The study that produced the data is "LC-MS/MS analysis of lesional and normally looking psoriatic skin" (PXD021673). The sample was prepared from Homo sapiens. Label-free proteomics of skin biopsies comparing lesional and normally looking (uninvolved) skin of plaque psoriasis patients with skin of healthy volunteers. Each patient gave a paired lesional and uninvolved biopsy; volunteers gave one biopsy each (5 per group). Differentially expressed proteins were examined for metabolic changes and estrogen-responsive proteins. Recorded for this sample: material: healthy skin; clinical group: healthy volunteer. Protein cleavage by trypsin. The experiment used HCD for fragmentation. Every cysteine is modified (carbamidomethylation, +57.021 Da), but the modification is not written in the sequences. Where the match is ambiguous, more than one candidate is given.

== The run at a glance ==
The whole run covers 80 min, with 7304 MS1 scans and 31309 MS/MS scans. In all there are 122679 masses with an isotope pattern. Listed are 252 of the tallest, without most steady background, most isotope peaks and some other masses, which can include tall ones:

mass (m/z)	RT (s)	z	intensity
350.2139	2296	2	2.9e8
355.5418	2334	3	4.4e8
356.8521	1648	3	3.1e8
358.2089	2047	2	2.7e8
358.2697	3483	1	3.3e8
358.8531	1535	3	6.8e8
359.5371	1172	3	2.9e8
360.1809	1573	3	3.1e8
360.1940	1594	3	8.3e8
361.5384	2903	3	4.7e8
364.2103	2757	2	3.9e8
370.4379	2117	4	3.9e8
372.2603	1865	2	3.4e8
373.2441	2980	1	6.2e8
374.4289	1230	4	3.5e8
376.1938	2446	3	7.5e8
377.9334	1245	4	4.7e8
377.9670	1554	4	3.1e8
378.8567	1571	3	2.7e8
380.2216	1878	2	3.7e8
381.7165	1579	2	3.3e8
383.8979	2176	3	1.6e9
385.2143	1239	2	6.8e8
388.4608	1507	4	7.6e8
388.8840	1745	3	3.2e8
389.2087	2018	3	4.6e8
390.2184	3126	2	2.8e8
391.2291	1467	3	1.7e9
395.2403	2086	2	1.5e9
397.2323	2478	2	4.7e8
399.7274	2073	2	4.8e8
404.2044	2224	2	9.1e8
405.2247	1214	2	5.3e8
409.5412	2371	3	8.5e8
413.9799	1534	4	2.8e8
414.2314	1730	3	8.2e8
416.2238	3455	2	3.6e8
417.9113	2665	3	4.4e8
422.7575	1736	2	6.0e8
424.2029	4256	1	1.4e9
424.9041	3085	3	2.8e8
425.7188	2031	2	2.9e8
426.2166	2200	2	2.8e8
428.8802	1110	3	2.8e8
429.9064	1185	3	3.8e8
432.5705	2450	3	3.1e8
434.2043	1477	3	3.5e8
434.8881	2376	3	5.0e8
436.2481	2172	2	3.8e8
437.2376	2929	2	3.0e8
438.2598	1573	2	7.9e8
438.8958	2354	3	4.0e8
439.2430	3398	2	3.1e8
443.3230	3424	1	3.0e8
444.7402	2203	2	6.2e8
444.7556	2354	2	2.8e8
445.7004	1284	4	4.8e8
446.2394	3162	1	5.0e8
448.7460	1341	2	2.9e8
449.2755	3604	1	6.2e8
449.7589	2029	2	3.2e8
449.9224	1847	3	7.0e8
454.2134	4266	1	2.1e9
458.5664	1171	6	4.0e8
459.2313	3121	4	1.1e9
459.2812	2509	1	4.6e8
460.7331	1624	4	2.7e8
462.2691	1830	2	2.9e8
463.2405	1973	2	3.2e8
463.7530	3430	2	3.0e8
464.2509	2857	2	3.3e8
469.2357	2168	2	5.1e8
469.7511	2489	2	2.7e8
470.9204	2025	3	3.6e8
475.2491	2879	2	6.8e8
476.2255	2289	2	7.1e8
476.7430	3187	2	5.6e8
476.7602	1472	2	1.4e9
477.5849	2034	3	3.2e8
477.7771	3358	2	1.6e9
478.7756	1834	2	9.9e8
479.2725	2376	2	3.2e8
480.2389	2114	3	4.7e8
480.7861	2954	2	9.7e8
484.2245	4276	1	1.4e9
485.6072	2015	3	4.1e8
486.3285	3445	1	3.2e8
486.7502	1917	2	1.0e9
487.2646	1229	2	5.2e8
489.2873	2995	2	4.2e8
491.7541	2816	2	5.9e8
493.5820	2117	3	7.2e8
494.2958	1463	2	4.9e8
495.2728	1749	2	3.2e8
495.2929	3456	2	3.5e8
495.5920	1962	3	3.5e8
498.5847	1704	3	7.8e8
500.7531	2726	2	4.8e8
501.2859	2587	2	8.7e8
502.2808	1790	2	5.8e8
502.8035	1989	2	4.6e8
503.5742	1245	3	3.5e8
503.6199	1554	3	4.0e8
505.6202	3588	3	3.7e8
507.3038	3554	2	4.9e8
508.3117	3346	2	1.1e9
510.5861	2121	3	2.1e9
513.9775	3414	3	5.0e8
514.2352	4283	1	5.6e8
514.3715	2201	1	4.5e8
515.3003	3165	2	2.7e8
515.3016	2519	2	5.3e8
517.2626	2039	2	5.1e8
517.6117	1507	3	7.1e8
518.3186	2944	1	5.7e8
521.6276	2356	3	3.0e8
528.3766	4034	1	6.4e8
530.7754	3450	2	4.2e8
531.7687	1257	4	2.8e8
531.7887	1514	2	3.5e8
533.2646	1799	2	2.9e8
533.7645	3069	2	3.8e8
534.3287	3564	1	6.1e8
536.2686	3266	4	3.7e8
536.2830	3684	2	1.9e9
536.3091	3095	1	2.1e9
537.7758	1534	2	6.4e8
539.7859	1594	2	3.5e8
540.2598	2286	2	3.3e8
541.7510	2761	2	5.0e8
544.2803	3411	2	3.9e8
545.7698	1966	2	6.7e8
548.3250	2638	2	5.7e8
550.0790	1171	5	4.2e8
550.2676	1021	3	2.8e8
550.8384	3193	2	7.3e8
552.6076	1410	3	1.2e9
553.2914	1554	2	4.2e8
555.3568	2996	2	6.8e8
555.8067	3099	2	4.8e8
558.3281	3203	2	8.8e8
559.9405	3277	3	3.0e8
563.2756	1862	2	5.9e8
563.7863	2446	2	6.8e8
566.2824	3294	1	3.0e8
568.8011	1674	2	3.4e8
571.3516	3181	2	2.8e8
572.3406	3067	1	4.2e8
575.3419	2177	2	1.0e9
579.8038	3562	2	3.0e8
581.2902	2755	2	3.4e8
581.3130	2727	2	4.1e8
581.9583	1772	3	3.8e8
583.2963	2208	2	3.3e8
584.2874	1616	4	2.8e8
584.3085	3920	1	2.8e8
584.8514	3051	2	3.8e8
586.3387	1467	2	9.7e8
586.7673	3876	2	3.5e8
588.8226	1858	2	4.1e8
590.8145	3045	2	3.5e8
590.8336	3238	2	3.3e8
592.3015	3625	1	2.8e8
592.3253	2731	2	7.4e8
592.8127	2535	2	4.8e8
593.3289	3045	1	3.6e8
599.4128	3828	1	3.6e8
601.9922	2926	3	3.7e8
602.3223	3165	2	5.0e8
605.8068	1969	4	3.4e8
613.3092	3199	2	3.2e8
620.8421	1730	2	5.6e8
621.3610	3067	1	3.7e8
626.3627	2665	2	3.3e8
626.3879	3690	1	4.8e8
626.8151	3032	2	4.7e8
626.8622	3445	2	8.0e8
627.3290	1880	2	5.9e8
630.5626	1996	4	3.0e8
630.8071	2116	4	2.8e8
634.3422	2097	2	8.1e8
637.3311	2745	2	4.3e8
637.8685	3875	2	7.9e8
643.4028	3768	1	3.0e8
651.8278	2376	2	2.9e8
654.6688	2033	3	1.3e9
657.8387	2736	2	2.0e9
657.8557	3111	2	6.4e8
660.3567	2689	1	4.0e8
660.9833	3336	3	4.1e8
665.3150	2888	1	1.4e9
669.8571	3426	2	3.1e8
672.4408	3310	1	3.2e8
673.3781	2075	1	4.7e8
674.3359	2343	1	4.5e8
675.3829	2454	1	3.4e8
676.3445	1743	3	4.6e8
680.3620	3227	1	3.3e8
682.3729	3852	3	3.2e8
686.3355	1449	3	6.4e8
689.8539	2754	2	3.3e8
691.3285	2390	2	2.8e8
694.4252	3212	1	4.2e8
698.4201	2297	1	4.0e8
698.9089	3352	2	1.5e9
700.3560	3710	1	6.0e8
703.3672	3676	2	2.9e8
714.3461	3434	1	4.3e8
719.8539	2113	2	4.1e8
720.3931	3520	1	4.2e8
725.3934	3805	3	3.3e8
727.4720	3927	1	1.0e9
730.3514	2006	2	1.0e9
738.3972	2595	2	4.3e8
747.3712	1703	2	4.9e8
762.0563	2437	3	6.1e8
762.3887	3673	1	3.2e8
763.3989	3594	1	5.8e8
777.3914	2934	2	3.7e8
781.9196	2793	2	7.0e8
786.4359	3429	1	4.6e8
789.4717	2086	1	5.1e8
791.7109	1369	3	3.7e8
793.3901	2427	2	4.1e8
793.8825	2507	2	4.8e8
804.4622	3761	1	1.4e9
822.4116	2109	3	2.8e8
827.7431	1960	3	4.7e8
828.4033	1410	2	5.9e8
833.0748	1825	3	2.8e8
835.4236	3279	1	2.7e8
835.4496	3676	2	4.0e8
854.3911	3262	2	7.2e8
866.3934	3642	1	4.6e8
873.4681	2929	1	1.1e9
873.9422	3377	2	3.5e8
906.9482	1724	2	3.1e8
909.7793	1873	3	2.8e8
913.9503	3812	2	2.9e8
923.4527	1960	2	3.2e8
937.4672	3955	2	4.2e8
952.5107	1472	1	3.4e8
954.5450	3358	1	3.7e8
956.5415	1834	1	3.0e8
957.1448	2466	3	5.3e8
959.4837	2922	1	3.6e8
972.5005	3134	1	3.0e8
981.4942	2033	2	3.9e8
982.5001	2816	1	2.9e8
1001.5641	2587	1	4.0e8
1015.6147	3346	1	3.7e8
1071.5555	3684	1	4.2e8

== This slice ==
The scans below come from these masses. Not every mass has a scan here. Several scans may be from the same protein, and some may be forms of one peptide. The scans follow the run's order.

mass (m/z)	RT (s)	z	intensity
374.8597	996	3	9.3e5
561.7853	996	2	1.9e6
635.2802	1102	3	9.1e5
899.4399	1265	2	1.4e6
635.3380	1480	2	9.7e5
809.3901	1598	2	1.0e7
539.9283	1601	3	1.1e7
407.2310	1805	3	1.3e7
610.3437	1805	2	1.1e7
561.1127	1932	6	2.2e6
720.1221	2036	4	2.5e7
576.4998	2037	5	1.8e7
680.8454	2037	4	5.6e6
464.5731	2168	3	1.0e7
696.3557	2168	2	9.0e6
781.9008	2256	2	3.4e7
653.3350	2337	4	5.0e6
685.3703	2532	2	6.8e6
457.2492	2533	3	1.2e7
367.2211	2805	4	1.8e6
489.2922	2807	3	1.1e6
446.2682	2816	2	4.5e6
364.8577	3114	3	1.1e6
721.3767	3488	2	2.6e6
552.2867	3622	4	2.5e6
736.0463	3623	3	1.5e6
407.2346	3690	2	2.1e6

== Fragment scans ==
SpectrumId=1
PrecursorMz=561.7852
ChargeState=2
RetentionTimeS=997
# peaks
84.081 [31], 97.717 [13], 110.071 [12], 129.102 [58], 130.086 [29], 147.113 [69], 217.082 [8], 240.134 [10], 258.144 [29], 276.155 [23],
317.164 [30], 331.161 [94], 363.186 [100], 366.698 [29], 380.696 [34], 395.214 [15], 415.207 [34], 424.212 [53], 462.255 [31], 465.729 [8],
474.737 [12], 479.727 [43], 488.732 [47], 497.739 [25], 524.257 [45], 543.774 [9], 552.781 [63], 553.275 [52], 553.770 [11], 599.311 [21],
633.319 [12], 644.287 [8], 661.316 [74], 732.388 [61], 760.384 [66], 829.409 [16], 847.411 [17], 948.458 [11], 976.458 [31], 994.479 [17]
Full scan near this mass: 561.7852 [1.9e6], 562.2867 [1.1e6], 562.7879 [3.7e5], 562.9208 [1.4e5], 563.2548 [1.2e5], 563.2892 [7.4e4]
Candidates, best first:
1) RTHEHVSEK (confident)
Assignments:
Imm-K-17	84.081
Imm-H	110.071
y1-18	129.102
y1-17	130.086
y1	147.113
int SE	217.082
y2-18	258.144
y2	276.155
b5^2+	331.161
y3	363.186
b6^2+	380.696
b3	395.214
b7-18^2+	415.207
b7^2+	424.212
y4	462.255
b8-18^2+	479.727
b8^2+	488.732
b4	524.257
precursor-18^2+	552.781
precursor-17^2+	553.275
y5	599.311
a5	633.319
b5-17	644.287
b5	661.316
a6	732.388
b6	760.384
b7-18	829.409
b7	847.411
y8-18	948.458
b8	976.458

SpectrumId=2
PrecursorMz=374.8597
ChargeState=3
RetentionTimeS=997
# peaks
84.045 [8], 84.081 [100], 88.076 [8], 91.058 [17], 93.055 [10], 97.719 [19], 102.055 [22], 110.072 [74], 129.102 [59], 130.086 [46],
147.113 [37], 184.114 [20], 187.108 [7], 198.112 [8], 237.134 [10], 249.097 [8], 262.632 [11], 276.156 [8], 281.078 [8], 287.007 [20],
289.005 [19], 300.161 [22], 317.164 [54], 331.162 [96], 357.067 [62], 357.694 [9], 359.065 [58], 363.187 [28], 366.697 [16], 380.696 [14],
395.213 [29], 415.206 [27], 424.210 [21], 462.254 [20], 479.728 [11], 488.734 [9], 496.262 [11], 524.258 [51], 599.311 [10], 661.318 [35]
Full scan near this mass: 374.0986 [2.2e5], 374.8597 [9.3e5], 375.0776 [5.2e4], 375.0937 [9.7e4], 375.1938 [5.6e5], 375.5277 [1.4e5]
The same neutral mass as scan 1, in a different charge state and at about the same time. Recurring here: that scan's b6^2+, b7^2+, b8^2+, y1, y2, y3, y4 and y5.
Candidates, best first:
1) RTHEHVSEK (confident)
Assignments:
Imm-E-18	84.045
Imm-K-17	84.081
Imm-E	102.055
Imm-H	110.072
y1-18	129.102
y1-17	130.086
y1	147.113
int VS	187.108
b3^2+	198.112
int HV	237.134
b4^2+	262.632
y2	276.156
y5^2+	300.161
b5^2+	331.162
y3	363.187
b6^2+	380.696
b3	395.213
b7-18^2+	415.206
b7^2+	424.210
y4	462.254
b8-18^2+	479.728
b8^2+	488.734
a4	496.262
b4	524.258
y5	599.311
b5	661.318

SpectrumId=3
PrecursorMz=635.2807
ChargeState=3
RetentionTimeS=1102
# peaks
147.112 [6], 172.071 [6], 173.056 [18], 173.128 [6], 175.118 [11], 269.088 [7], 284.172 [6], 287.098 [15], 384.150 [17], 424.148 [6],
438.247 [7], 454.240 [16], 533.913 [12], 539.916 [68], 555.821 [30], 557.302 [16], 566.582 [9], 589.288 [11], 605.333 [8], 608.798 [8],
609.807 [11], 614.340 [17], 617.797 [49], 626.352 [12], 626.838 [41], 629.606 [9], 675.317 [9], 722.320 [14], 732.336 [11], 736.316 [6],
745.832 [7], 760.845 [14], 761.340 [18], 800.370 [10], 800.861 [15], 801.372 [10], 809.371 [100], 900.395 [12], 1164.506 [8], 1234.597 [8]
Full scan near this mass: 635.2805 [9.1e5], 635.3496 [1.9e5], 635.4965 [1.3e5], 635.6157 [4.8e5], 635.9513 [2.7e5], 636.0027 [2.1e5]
Candidates, best first:
1) DGNPGNDGPP[Oxidation]GRDGQP[Oxidation]GHK (leaning)
Assignments:
y1	147.112
int GN	172.071
b2	173.056
b3-18	269.088
y2	284.172
b3	287.098
b4	384.150
b5-17	424.148
y4	454.240
y16^3+	539.916
y11^2+	589.288
y12-18^2+	608.798
y12^2+	617.797
precursor-17^3+	629.606
y13^2+	675.317
y14^2+	732.336
y15^2+	760.845
y15^2+ isotope	761.340
y16-18^2+	800.370
y16-17^2+	800.861
y16^2+	809.371
y12	1234.597

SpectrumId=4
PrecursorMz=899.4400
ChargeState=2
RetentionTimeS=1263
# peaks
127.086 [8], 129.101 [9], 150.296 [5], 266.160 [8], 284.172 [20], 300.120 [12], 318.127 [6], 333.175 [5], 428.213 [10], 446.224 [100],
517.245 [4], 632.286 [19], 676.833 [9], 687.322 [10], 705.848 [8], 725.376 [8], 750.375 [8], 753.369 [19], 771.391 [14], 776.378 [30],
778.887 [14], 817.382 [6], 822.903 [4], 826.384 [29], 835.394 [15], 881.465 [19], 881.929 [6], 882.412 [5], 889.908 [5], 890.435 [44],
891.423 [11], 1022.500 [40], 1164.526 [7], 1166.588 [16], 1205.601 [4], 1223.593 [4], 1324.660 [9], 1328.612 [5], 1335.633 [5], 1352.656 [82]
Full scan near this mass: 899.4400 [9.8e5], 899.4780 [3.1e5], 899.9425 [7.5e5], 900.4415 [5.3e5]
Candidates, best first: no confident match

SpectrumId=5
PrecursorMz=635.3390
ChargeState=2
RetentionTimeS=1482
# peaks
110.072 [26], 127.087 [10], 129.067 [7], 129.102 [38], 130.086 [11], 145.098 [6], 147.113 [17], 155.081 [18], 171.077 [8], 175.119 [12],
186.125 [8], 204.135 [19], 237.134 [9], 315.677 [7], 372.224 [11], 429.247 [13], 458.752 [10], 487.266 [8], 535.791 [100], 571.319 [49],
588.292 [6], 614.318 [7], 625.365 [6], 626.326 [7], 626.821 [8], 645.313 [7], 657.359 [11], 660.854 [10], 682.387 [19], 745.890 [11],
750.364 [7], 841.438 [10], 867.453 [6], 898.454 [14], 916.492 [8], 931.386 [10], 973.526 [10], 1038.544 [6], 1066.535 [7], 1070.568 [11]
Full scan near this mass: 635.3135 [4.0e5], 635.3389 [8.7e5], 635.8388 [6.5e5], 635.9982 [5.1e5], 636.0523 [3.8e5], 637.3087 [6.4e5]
Candidates, best first:
1) AGAPGPHGPVGPAGK (confident)
Assignments:
Imm-H	110.072
int PG-28	127.087
b2	129.067
y1-18	129.102
y1-17	130.086
y1	147.113
int PG	155.081
y2-18	186.125
y2	204.135
y4	372.224
y5	429.247
y10^2+	458.752
y11^2+	487.266
y12^2+	535.791
y13^2+	571.319
b7	588.292
y7	625.365
precursor-18^2+	626.326
precursor-17^2+	626.821
b8	645.313
y8	682.387
b10	841.438
b11	898.454
y10	916.492
y11	973.526
a13	1038.544
b13	1066.535
y12	1070.568

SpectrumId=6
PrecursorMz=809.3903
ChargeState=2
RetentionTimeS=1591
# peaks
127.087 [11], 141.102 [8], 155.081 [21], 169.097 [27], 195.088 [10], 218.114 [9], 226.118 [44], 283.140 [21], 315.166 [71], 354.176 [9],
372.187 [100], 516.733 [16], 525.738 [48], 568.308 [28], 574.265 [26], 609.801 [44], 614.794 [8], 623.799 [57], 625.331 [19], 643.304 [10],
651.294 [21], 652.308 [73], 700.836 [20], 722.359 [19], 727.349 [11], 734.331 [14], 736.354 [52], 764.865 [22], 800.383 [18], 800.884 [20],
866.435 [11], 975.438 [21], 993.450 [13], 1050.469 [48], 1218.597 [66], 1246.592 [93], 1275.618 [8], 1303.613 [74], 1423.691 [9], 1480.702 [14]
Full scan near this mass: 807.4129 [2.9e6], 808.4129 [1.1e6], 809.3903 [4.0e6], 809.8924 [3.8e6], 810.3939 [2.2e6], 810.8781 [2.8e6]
Candidates, best first:
1) HGNRGETGPSGPVGPAGA (confident)
Assignments:
int GP-28	127.087
int PA-28	141.102
int GP	155.081
int PA	169.097
b2	195.088
y3	218.114
int GPA	226.118
int GPAG	283.140
y4	315.166
y5	372.187
b11-18^2+	516.733
b11^2+	525.738
y7	568.308
b12^2+	574.265
b13-18^2+	614.794
b13^2+	623.799
y8	625.331
b14-18^2+	643.304
b6	651.294
b14^2+	652.308
b15^2+	700.836
b16-18^2+	727.349
b7-18	734.331
b16^2+	736.354
b17^2+	764.865
precursor-18^2+	800.383
precursor-18^2+ isotope	800.884
y11	866.435
b10-18	975.438
b10	993.450
b11	1050.469
a13	1218.597
b13	1246.592
a14	1275.618
b14	1303.613
y16	1423.691
y17	1480.702

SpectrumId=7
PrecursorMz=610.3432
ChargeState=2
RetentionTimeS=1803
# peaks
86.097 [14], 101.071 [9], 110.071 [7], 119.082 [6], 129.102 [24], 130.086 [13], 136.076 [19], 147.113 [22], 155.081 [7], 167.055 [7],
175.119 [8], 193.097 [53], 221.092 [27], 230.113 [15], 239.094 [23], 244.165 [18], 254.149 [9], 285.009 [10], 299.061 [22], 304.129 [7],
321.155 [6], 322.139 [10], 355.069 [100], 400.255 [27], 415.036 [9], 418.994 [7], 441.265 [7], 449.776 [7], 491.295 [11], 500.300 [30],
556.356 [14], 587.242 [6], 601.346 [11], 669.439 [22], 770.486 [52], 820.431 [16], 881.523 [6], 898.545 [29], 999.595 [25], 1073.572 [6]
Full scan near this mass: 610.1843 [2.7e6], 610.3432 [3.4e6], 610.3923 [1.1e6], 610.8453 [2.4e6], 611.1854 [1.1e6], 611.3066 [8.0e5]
Candidates, best first:
1) GYTQTLRPGVK (confident)
Assignments:
Imm-L/I	86.097
Imm-Q	101.071
y1-18	129.102
y1-17	130.086
Imm-Y	136.076
y1	147.113
int PG	155.081
a2	193.097
b2	221.092
int TQ	230.113
int PGV	254.149
b3-18	304.129
b3	322.139
y4	400.255
y8-17^2+	441.265
y8^2+	449.776
y9-18^2+	491.295
y9^2+	500.300
y5	556.356
y6	669.439
y7	770.486
b7	820.431
y8-17	881.523
y8	898.545
y9	999.595
b10	1073.572

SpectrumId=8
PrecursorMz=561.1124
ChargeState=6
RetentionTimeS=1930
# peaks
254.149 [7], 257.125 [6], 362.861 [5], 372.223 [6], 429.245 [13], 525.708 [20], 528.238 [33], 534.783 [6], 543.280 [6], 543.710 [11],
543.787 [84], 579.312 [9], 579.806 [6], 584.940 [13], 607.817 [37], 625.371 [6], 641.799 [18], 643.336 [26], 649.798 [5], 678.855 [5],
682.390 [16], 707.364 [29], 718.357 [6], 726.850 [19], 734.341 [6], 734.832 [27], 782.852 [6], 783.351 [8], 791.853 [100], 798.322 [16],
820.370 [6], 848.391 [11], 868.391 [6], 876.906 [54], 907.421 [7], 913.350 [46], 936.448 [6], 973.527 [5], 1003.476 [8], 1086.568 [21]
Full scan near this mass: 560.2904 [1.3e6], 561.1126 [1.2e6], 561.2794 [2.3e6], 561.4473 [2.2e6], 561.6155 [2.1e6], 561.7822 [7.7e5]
Candidates, best first:
1) DGQP[Oxidation]GHKGERGYP[Oxidation]GNIGPVGAAGAP[Oxidation]GPHGPVGPAGK (doubtful)
Assignments:
int GPV	254.149
int GAAG	257.125
y12^3+	362.861
y4	372.223
y5	429.245
b15^3+	528.238
y12^2+	543.787
y13^2+	579.312
b17^3+	584.940
y14^2+	607.817
y7	625.371
y15^2+	643.336
b12^2+	649.798
y16^2+	678.855
y8	682.390
y17^2+	707.364
b14^2+	734.832
b15-18^2+	782.852
b15-18^2+ isotope	783.351
b15^2+	791.853
b16^2+	848.391
b17-17^2+	868.391
b17^2+	876.906
y11	973.527
b20^2+	1003.476
y12	1086.568

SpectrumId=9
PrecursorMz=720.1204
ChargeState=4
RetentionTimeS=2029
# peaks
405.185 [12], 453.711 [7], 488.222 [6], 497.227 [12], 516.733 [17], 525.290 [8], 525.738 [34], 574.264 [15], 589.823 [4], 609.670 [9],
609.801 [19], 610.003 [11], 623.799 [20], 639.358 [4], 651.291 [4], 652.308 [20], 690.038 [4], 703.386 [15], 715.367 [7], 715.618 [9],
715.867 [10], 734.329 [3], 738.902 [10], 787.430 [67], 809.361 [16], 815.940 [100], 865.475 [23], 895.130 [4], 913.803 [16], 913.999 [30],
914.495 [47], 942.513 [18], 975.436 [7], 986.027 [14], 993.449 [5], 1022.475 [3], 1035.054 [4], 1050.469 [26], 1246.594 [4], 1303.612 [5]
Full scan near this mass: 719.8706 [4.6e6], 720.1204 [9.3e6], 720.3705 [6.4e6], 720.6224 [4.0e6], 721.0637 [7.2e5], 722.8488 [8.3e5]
Candidates, best first:
1) HGNRGETGPSGPVGPAGAVGPRGPSGPQGIR selected as M+1 (fairly confident)
Assignments:
b8^2+	405.185
b9^2+	453.711
b10-18^2+	488.222
b10^2+	497.227
b11-18^2+	516.733
y17^3+	525.290
b11^2+	525.738
b12^2+	574.264
y12^2+	589.823
y20^3+	609.670
y20^3+ isotope	610.003
b13^2+	623.799
y13^2+	639.358
b6	651.291
b14^2+	652.308
y23^3+	690.038
y15^2+	703.386
precursor-18^4+	715.367
precursor-17^4+	715.618
precursor-17^4+ isotope	715.867
b7-18	734.329
y16^2+	738.902
y17^2+	787.430
b8	809.361
y18^2+	815.940
y19^2+	865.475
y30^3+	913.803
y20^2+	913.999
y20^2+ isotope	914.495
y21^2+	942.513
b10-18	975.436
y22^2+	986.027
b10	993.449
a11	1022.475
b11	1050.469
b13	1246.594
b14	1303.612

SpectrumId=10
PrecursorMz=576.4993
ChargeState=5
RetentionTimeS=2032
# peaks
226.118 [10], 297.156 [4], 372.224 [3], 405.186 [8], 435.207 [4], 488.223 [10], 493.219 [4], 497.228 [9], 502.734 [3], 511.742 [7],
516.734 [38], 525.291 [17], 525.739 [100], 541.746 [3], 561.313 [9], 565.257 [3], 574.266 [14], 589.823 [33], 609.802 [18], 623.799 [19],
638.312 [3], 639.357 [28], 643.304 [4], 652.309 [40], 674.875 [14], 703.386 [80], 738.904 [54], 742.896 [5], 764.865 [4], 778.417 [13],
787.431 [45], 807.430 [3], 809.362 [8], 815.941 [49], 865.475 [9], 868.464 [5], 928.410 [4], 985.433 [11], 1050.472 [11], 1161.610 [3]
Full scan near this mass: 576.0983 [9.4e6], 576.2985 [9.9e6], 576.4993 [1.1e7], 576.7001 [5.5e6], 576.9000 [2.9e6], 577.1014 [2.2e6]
Candidates, best first:
1) HGNRGETGPSGPVGPAGAVGPRGPSGPQGIR selected as M+2 (fairly confident)
Assignments:
int PQ	226.118
int PAGA	297.156
b8^2+	405.186
b14^3+	435.207
b10-18^2+	488.223
b10^2+	497.228
b11-18^2+	516.734
y17^3+	525.291
b11^2+	525.739
y11^2+	561.313
b12-18^2+	565.257
b12^2+	574.266
y12^2+	589.823
b13^2+	623.799
y13^2+	639.357
b14-18^2+	643.304
b14^2+	652.309
y14^2+	674.875
y15^2+	703.386
y16^2+	738.904
b17^2+	764.865
y17^2+	787.431
y18-17^2+	807.430
b8	809.362
y18^2+	815.941
y19^2+	865.475
y9	868.464
b11	1050.472
y12-17	1161.610

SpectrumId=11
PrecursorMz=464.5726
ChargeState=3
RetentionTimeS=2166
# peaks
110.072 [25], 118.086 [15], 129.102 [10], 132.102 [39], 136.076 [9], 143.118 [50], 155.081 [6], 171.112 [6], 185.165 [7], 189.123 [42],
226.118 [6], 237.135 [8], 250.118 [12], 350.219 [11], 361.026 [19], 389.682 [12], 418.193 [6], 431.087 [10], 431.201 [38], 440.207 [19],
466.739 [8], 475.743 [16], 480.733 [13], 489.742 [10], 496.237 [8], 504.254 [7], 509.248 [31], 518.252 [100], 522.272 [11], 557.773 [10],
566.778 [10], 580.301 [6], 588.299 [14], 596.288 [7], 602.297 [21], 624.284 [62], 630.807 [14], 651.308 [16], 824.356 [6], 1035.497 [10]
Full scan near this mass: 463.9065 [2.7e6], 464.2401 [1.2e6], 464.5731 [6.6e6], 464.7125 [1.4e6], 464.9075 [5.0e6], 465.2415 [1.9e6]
Candidates, best first:
1) DGRTGHPGTVGPAGI (confident)
Assignments:
Imm-H	110.072
y1	132.102
int PG	155.081
y2-18	171.112
y2	189.123
int GPA	226.118
b8^2+	389.682
b9-18^2+	431.201
b9^2+	440.207
b10-18^2+	480.733
b10^2+	489.742
b11-18^2+	509.248
b11^2+	518.252
b12-18^2+	557.773
b12^2+	566.778
a6	596.288
b13^2+	602.297
b6	624.284
b14^2+	630.807
b11	1035.497

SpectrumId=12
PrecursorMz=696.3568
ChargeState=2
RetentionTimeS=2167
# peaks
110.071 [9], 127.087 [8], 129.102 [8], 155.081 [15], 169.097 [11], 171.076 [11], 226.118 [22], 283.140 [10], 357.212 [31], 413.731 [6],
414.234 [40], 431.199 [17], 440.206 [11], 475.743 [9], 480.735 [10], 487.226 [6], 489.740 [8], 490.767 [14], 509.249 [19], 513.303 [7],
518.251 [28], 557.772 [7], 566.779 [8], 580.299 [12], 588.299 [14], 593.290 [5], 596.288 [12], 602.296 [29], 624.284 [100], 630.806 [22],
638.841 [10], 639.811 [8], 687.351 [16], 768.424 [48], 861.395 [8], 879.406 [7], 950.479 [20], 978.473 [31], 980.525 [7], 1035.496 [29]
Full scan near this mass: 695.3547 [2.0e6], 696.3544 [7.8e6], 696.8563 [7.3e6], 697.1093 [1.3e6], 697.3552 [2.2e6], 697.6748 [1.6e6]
The same neutral mass as scan 11, in a different charge state and at about the same time. Shared peaks include scan 11's b6, b9^2+, b10^2+, b11, b11^2+, b12^2+, b13^2+ and b14^2+.
Candidates, best first:
1) DGRTGHPGTVGPAGI (confident)
Assignments:
Imm-H	110.071
int PG-28	127.087
int PG	155.081
int PA	169.097
int GPA	226.118
int GPAG	283.140
y4	357.212
y5	414.234
b9-18^2+	431.199
b9^2+	440.206
b10-18^2+	480.735
b5	487.226
b10^2+	489.740
b11-18^2+	509.249
y6	513.303
b11^2+	518.251
b12-18^2+	557.772
b12^2+	566.779
b13-18^2+	593.290
a6	596.288
b13^2+	602.296
b6	624.284
b14^2+	630.806
y14^2+	638.841
precursor-18^2+	687.351
y9	768.424
b9-18	861.395
b9	879.406
a10	950.479
b10	978.473
b11	1035.496

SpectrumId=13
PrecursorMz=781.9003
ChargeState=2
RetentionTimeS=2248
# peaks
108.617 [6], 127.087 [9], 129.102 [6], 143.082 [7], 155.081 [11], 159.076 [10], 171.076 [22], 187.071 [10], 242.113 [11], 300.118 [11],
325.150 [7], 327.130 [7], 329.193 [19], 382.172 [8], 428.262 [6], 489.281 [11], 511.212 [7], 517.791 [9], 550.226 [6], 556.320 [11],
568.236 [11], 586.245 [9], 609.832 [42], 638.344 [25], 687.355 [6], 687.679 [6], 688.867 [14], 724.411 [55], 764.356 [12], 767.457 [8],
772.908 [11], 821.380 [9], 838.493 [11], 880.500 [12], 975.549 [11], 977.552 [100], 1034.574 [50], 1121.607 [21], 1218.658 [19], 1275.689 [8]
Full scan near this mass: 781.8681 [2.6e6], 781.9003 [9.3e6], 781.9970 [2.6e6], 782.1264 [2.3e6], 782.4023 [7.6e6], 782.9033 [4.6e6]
Candidates, best first:
1) GETGPSGPVGPAGAVGPR (confident)
Assignments:
int GP-28	127.087
int GP	155.081
a2	159.076
b2	187.071
int GPS	242.113
b4-18	327.130
y3	329.193
y4	428.262
y11^2+	489.281
b6-18	511.212
y12^2+	517.791
y6	556.320
b7-18	568.236
b7	586.245
y14^2+	609.832
y15^2+	638.344
y16^2+	688.867
y8	724.411
b9-18	764.356
b10-18	821.380
y10	880.500
y11	977.552
y12	1034.574
y13	1121.607
y14	1218.658
y15	1275.689

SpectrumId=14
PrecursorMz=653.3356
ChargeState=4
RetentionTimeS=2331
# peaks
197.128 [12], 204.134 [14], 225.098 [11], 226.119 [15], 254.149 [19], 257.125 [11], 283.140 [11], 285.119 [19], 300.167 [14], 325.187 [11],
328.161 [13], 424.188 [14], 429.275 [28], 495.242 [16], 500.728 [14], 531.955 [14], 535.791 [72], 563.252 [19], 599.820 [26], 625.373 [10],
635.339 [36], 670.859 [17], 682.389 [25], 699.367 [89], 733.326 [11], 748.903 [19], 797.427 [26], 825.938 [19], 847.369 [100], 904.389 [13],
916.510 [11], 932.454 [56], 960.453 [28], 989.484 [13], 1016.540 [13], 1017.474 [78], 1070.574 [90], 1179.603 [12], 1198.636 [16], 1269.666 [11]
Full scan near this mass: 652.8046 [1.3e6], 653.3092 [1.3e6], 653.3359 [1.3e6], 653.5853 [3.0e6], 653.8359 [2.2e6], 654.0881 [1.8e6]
Against scan 5, this peptide measures about 1340.65 Da heavier. The peaks in common include scan 5's y2, y7, y8, y12 and y12^2+.
Candidates, best first:
1) GERGYP[Oxidation]GNIGPVGAAGAPGPHGPVGPAGK (leaning)
Assignments:
int PV	197.128
y2	204.134
int GAP	226.119
int GPV	254.149
int GAAG	257.125
int GAPG	283.140
int P[Oxidation]GN	285.119
int PVGA	325.187
b8^2+	424.188
b10-17^2+	500.728
y19^3+	531.955
y12^2+	535.791
b5	563.252
y14^2+	599.820
y7	625.373
y15^2+	635.339
y16^2+	670.859
y8	682.389
y17^2+	699.367
b7	733.326
y18^2+	748.903
y19^2+	797.427
y20^2+	825.938
b8	847.369
a9	932.454
b9	960.453
a10	989.484
b10	1017.474
y12	1070.574
y14	1198.636
y15	1269.666

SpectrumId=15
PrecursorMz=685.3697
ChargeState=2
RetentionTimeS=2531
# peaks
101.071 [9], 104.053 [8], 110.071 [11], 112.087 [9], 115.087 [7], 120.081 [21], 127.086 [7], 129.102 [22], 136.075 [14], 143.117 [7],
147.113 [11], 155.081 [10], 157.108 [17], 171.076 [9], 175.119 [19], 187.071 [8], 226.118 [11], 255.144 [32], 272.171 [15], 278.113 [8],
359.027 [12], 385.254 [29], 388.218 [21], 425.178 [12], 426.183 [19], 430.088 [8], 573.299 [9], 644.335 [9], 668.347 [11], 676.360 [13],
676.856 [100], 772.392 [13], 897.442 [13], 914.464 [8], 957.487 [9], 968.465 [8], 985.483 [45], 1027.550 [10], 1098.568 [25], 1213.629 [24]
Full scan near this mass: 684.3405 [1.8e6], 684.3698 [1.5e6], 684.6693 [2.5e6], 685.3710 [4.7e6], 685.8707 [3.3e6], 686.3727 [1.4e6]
Candidates, best first:
1) RWLQGSQELPR (confident)
Assignments:
Imm-Q	101.071
Imm-R-17	112.087
y1-18	157.108
y1	175.119
y2-17	255.144
y2	272.171
y3	385.254
precursor-18^2+	676.360
precursor-17^2+	676.856
y8-17	897.442
y8	914.464
a8	957.487
b8-17	968.465
b8	985.483
y9	1027.550
b9	1098.568
y10	1213.629

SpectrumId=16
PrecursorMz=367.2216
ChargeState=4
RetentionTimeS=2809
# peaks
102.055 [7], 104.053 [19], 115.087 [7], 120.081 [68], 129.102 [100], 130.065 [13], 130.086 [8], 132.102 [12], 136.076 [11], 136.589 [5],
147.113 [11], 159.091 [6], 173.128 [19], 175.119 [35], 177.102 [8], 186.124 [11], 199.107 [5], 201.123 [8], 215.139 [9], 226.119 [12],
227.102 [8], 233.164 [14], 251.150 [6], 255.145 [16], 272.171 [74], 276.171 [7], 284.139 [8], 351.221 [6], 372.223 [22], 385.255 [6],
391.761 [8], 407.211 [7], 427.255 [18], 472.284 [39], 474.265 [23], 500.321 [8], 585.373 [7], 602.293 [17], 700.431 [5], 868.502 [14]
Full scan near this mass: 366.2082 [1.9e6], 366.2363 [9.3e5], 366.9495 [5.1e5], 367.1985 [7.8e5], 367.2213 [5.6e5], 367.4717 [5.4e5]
Candidates, best first:
1) IGKGNKPWISLPR (confident)
Assignments:
y2^2+	136.589
Imm-W	159.091
y1	175.119
y2-17	255.145
y2	272.171
y3	385.255
y4	472.284
y5	585.373
y7	868.502

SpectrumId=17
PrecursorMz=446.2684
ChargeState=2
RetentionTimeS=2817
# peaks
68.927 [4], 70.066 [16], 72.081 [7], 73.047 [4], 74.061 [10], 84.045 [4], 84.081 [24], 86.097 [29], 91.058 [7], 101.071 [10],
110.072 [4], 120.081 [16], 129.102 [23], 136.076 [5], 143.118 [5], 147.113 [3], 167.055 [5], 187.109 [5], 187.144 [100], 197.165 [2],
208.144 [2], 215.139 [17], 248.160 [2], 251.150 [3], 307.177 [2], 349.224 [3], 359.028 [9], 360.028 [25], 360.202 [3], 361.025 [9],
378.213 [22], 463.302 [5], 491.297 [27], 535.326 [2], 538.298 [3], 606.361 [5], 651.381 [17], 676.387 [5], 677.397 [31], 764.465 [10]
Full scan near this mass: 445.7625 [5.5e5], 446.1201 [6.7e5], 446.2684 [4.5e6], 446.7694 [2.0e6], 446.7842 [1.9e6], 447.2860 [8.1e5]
Candidates, best first:
1) TIAKYAPK (doubtful)
Assignments:
Imm-P	70.066
a1	74.061
Imm-K-17	84.081
Imm-L/I	86.097
y1-18	129.102
Imm-Y	136.076
y1	147.113
a2	187.144
b2	215.139
y5	606.361
y6	677.397

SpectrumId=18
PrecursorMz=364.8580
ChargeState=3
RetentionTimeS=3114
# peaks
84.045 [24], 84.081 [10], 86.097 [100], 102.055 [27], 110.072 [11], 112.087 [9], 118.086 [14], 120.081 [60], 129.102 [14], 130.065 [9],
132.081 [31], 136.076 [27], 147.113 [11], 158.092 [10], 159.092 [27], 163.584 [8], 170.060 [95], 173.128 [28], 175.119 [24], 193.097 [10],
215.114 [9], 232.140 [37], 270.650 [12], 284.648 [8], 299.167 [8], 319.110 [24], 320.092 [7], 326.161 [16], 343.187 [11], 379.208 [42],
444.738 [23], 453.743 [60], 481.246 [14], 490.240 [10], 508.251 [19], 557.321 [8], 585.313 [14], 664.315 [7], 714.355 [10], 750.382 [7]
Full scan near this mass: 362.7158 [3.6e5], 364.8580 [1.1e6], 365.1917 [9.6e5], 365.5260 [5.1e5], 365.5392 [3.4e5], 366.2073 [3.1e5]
Candidates, best first:
1) WRLEEFGR (confident)
Assignments:
Imm-E-18	84.045
Imm-L/I	86.097
Imm-E	102.055
Imm-R-17	112.087
Imm-F	120.081
y1-17	158.092
Imm-W	159.092
b2-17^2+	163.584
y1	175.119
y2-17	215.114
y2	232.140
b4-17^2+	284.648
b2-17	326.161
b2	343.187
y3	379.208
y7-18^2+	444.738
y7^2+	453.743
y4-18	490.240
y4	508.251
a4	557.321
b4	585.313
b5	714.355
y6	750.382

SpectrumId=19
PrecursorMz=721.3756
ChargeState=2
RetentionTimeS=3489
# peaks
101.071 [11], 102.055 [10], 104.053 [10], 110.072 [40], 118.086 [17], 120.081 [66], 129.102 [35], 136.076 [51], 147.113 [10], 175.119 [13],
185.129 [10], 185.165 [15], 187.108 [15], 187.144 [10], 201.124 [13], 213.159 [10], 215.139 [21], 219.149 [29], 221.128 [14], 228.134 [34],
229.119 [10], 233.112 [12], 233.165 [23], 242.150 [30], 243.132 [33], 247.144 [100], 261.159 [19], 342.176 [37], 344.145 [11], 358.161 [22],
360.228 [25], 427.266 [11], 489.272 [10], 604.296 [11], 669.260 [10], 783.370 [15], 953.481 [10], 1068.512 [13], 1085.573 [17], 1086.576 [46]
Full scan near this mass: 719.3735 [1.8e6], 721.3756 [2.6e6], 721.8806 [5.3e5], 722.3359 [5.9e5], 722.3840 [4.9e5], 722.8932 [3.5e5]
Candidates, best first:
1) FLLDGLHEDLNR (leaning)
Assignments:
Imm-E	102.055
Imm-H	110.072
Imm-F	120.081
y1	175.119
a2	233.165
b2	261.159
int EDL	358.161
b4	489.272
y6	783.370
y8	953.481
y9	1068.512

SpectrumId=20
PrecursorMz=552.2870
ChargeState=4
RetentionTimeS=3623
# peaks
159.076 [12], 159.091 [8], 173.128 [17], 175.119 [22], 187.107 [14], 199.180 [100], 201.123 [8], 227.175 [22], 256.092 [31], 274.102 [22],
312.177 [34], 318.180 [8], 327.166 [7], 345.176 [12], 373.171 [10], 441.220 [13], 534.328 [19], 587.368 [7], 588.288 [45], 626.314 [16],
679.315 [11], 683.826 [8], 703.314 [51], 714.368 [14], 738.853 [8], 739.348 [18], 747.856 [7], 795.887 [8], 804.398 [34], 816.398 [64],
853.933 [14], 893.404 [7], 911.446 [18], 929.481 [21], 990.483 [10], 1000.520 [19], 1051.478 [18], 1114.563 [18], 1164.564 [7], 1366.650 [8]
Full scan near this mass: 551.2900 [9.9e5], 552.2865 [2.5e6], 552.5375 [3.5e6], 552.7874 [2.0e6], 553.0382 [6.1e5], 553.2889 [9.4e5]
Candidates, best first:
1) IIGTDVLQDHNAILDFEHR (confident)
Assignments:
int GT	159.076
y1	175.119
a2	199.180
b2	227.175
int GTD-18	256.092
int GTD	274.102
y2	312.177
int GTDV	373.171
y3	441.220
y4	588.288
y10^2+	626.314
y11^2+	683.826
y5	703.314
y12-18^2+	738.853
y12-17^2+	739.348
y12^2+	747.856
y13-17^2+	795.887
y13^2+	804.398
y6	816.398
y14^2+	853.933
y15^2+	911.446
y7	929.481
y17^2+	990.483
y8	1000.520
y9	1114.563
y11	1366.650

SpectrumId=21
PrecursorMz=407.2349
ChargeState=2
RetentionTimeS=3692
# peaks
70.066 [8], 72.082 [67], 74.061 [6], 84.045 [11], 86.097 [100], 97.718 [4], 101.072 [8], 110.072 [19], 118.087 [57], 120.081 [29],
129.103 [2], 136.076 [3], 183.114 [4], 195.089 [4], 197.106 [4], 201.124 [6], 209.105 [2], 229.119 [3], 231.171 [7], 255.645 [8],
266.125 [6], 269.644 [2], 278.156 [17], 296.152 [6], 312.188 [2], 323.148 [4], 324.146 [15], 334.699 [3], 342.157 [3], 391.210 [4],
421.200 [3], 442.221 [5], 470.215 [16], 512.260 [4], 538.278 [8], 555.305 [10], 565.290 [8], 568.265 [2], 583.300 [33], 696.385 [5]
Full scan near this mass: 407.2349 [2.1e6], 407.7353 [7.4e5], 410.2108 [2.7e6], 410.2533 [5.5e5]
Candidates, best first:
1) AGHGFLLV (confident)
Assignments:
Imm-V	72.082
Imm-L/I	86.097
a2	101.072
Imm-H	110.072
y1	118.087
Imm-F	120.081
int GH	195.089
y2	231.171
b3	266.125
b4	323.148
int HGF	342.157
a5	442.221
b5	470.215
a6	555.305
b6-18	565.290
b6	583.300
b7	696.385

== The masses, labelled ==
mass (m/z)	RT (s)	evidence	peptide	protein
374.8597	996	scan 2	RTHEHVSEK	CAST
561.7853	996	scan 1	RTHEHVSEK	CAST
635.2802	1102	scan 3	DGNPGNDGPP[Oxidation]GRDGQP[Oxidation]GHK (uncertain)	COL1A2, if the peptide is right
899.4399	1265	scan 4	not assigned	-
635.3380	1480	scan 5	AGAPGPHGPVGPAGK	COL1A2
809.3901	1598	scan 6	HGNRGETGPSGPVGPAGA	COL1A2
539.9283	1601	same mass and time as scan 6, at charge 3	HGNRGETGPSGPVGPAGA	COL1A2
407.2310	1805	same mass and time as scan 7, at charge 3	GYTQTLRPGVK	VDAC2 (or a close relative)
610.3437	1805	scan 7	GYTQTLRPGVK	VDAC2 (or a close relative)
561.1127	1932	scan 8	DGQP[Oxidation]GHKGERGYP[Oxidation]GNIGPVGAAGAP[Oxidation]GPHGPVGPAGK (only a guess)	COL1A2, if the peptide is right
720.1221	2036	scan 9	HGNRGETGPSGPVGPAGAVGPRGPSGPQGIR selected as M+1	COL1A2
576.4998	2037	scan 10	HGNRGETGPSGPVGPAGAVGPRGPSGPQGIR selected as M+2	COL1A2
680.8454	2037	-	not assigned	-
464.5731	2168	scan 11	DGRTGHPGTVGPAGI	COL1A2
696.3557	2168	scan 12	DGRTGHPGTVGPAGI	COL1A2
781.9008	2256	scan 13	GETGPSGPVGPAGAVGPR	COL1A2
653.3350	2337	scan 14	GERGYP[Oxidation]GNIGPVGAAGAPGPHGPVGPAGK (uncertain)	COL1A2, if the peptide is right
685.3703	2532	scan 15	RWLQGSQELPR	IGHA1 (or a close relative)
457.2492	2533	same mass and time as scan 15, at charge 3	RWLQGSQELPR	IGHA1 (or a close relative)
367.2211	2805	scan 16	IGKGNKPWISLPR	RPS4X
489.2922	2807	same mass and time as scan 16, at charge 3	IGKGNKPWISLPR	RPS4X
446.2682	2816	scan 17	TIAKYAPK (only a guess)	USP6, if the peptide is right
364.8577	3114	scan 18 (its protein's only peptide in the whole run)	WRLEEFGR	HLA-DRA (rests on one peptide)
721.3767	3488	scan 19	FLLDGLHEDLNR (uncertain)	USP6 (or a close relative), if the peptide is right
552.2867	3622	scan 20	IIGTDVLQDHNAILDFEHR	ASPRV1
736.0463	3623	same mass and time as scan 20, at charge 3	IIGTDVLQDHNAILDFEHR	ASPRV1
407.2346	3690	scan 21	AGHGFLLV	RRAS

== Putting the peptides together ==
- Scans 5, 6, 9, 10, 11, 12 and 13: 5 peptides of Collagen alpha-2(I) chain (COL1A2, P08123). These scans cover residues 960-1005 and 1065-1079 of its 1366 residues. Scans 3, 8 and 14 may belong here too.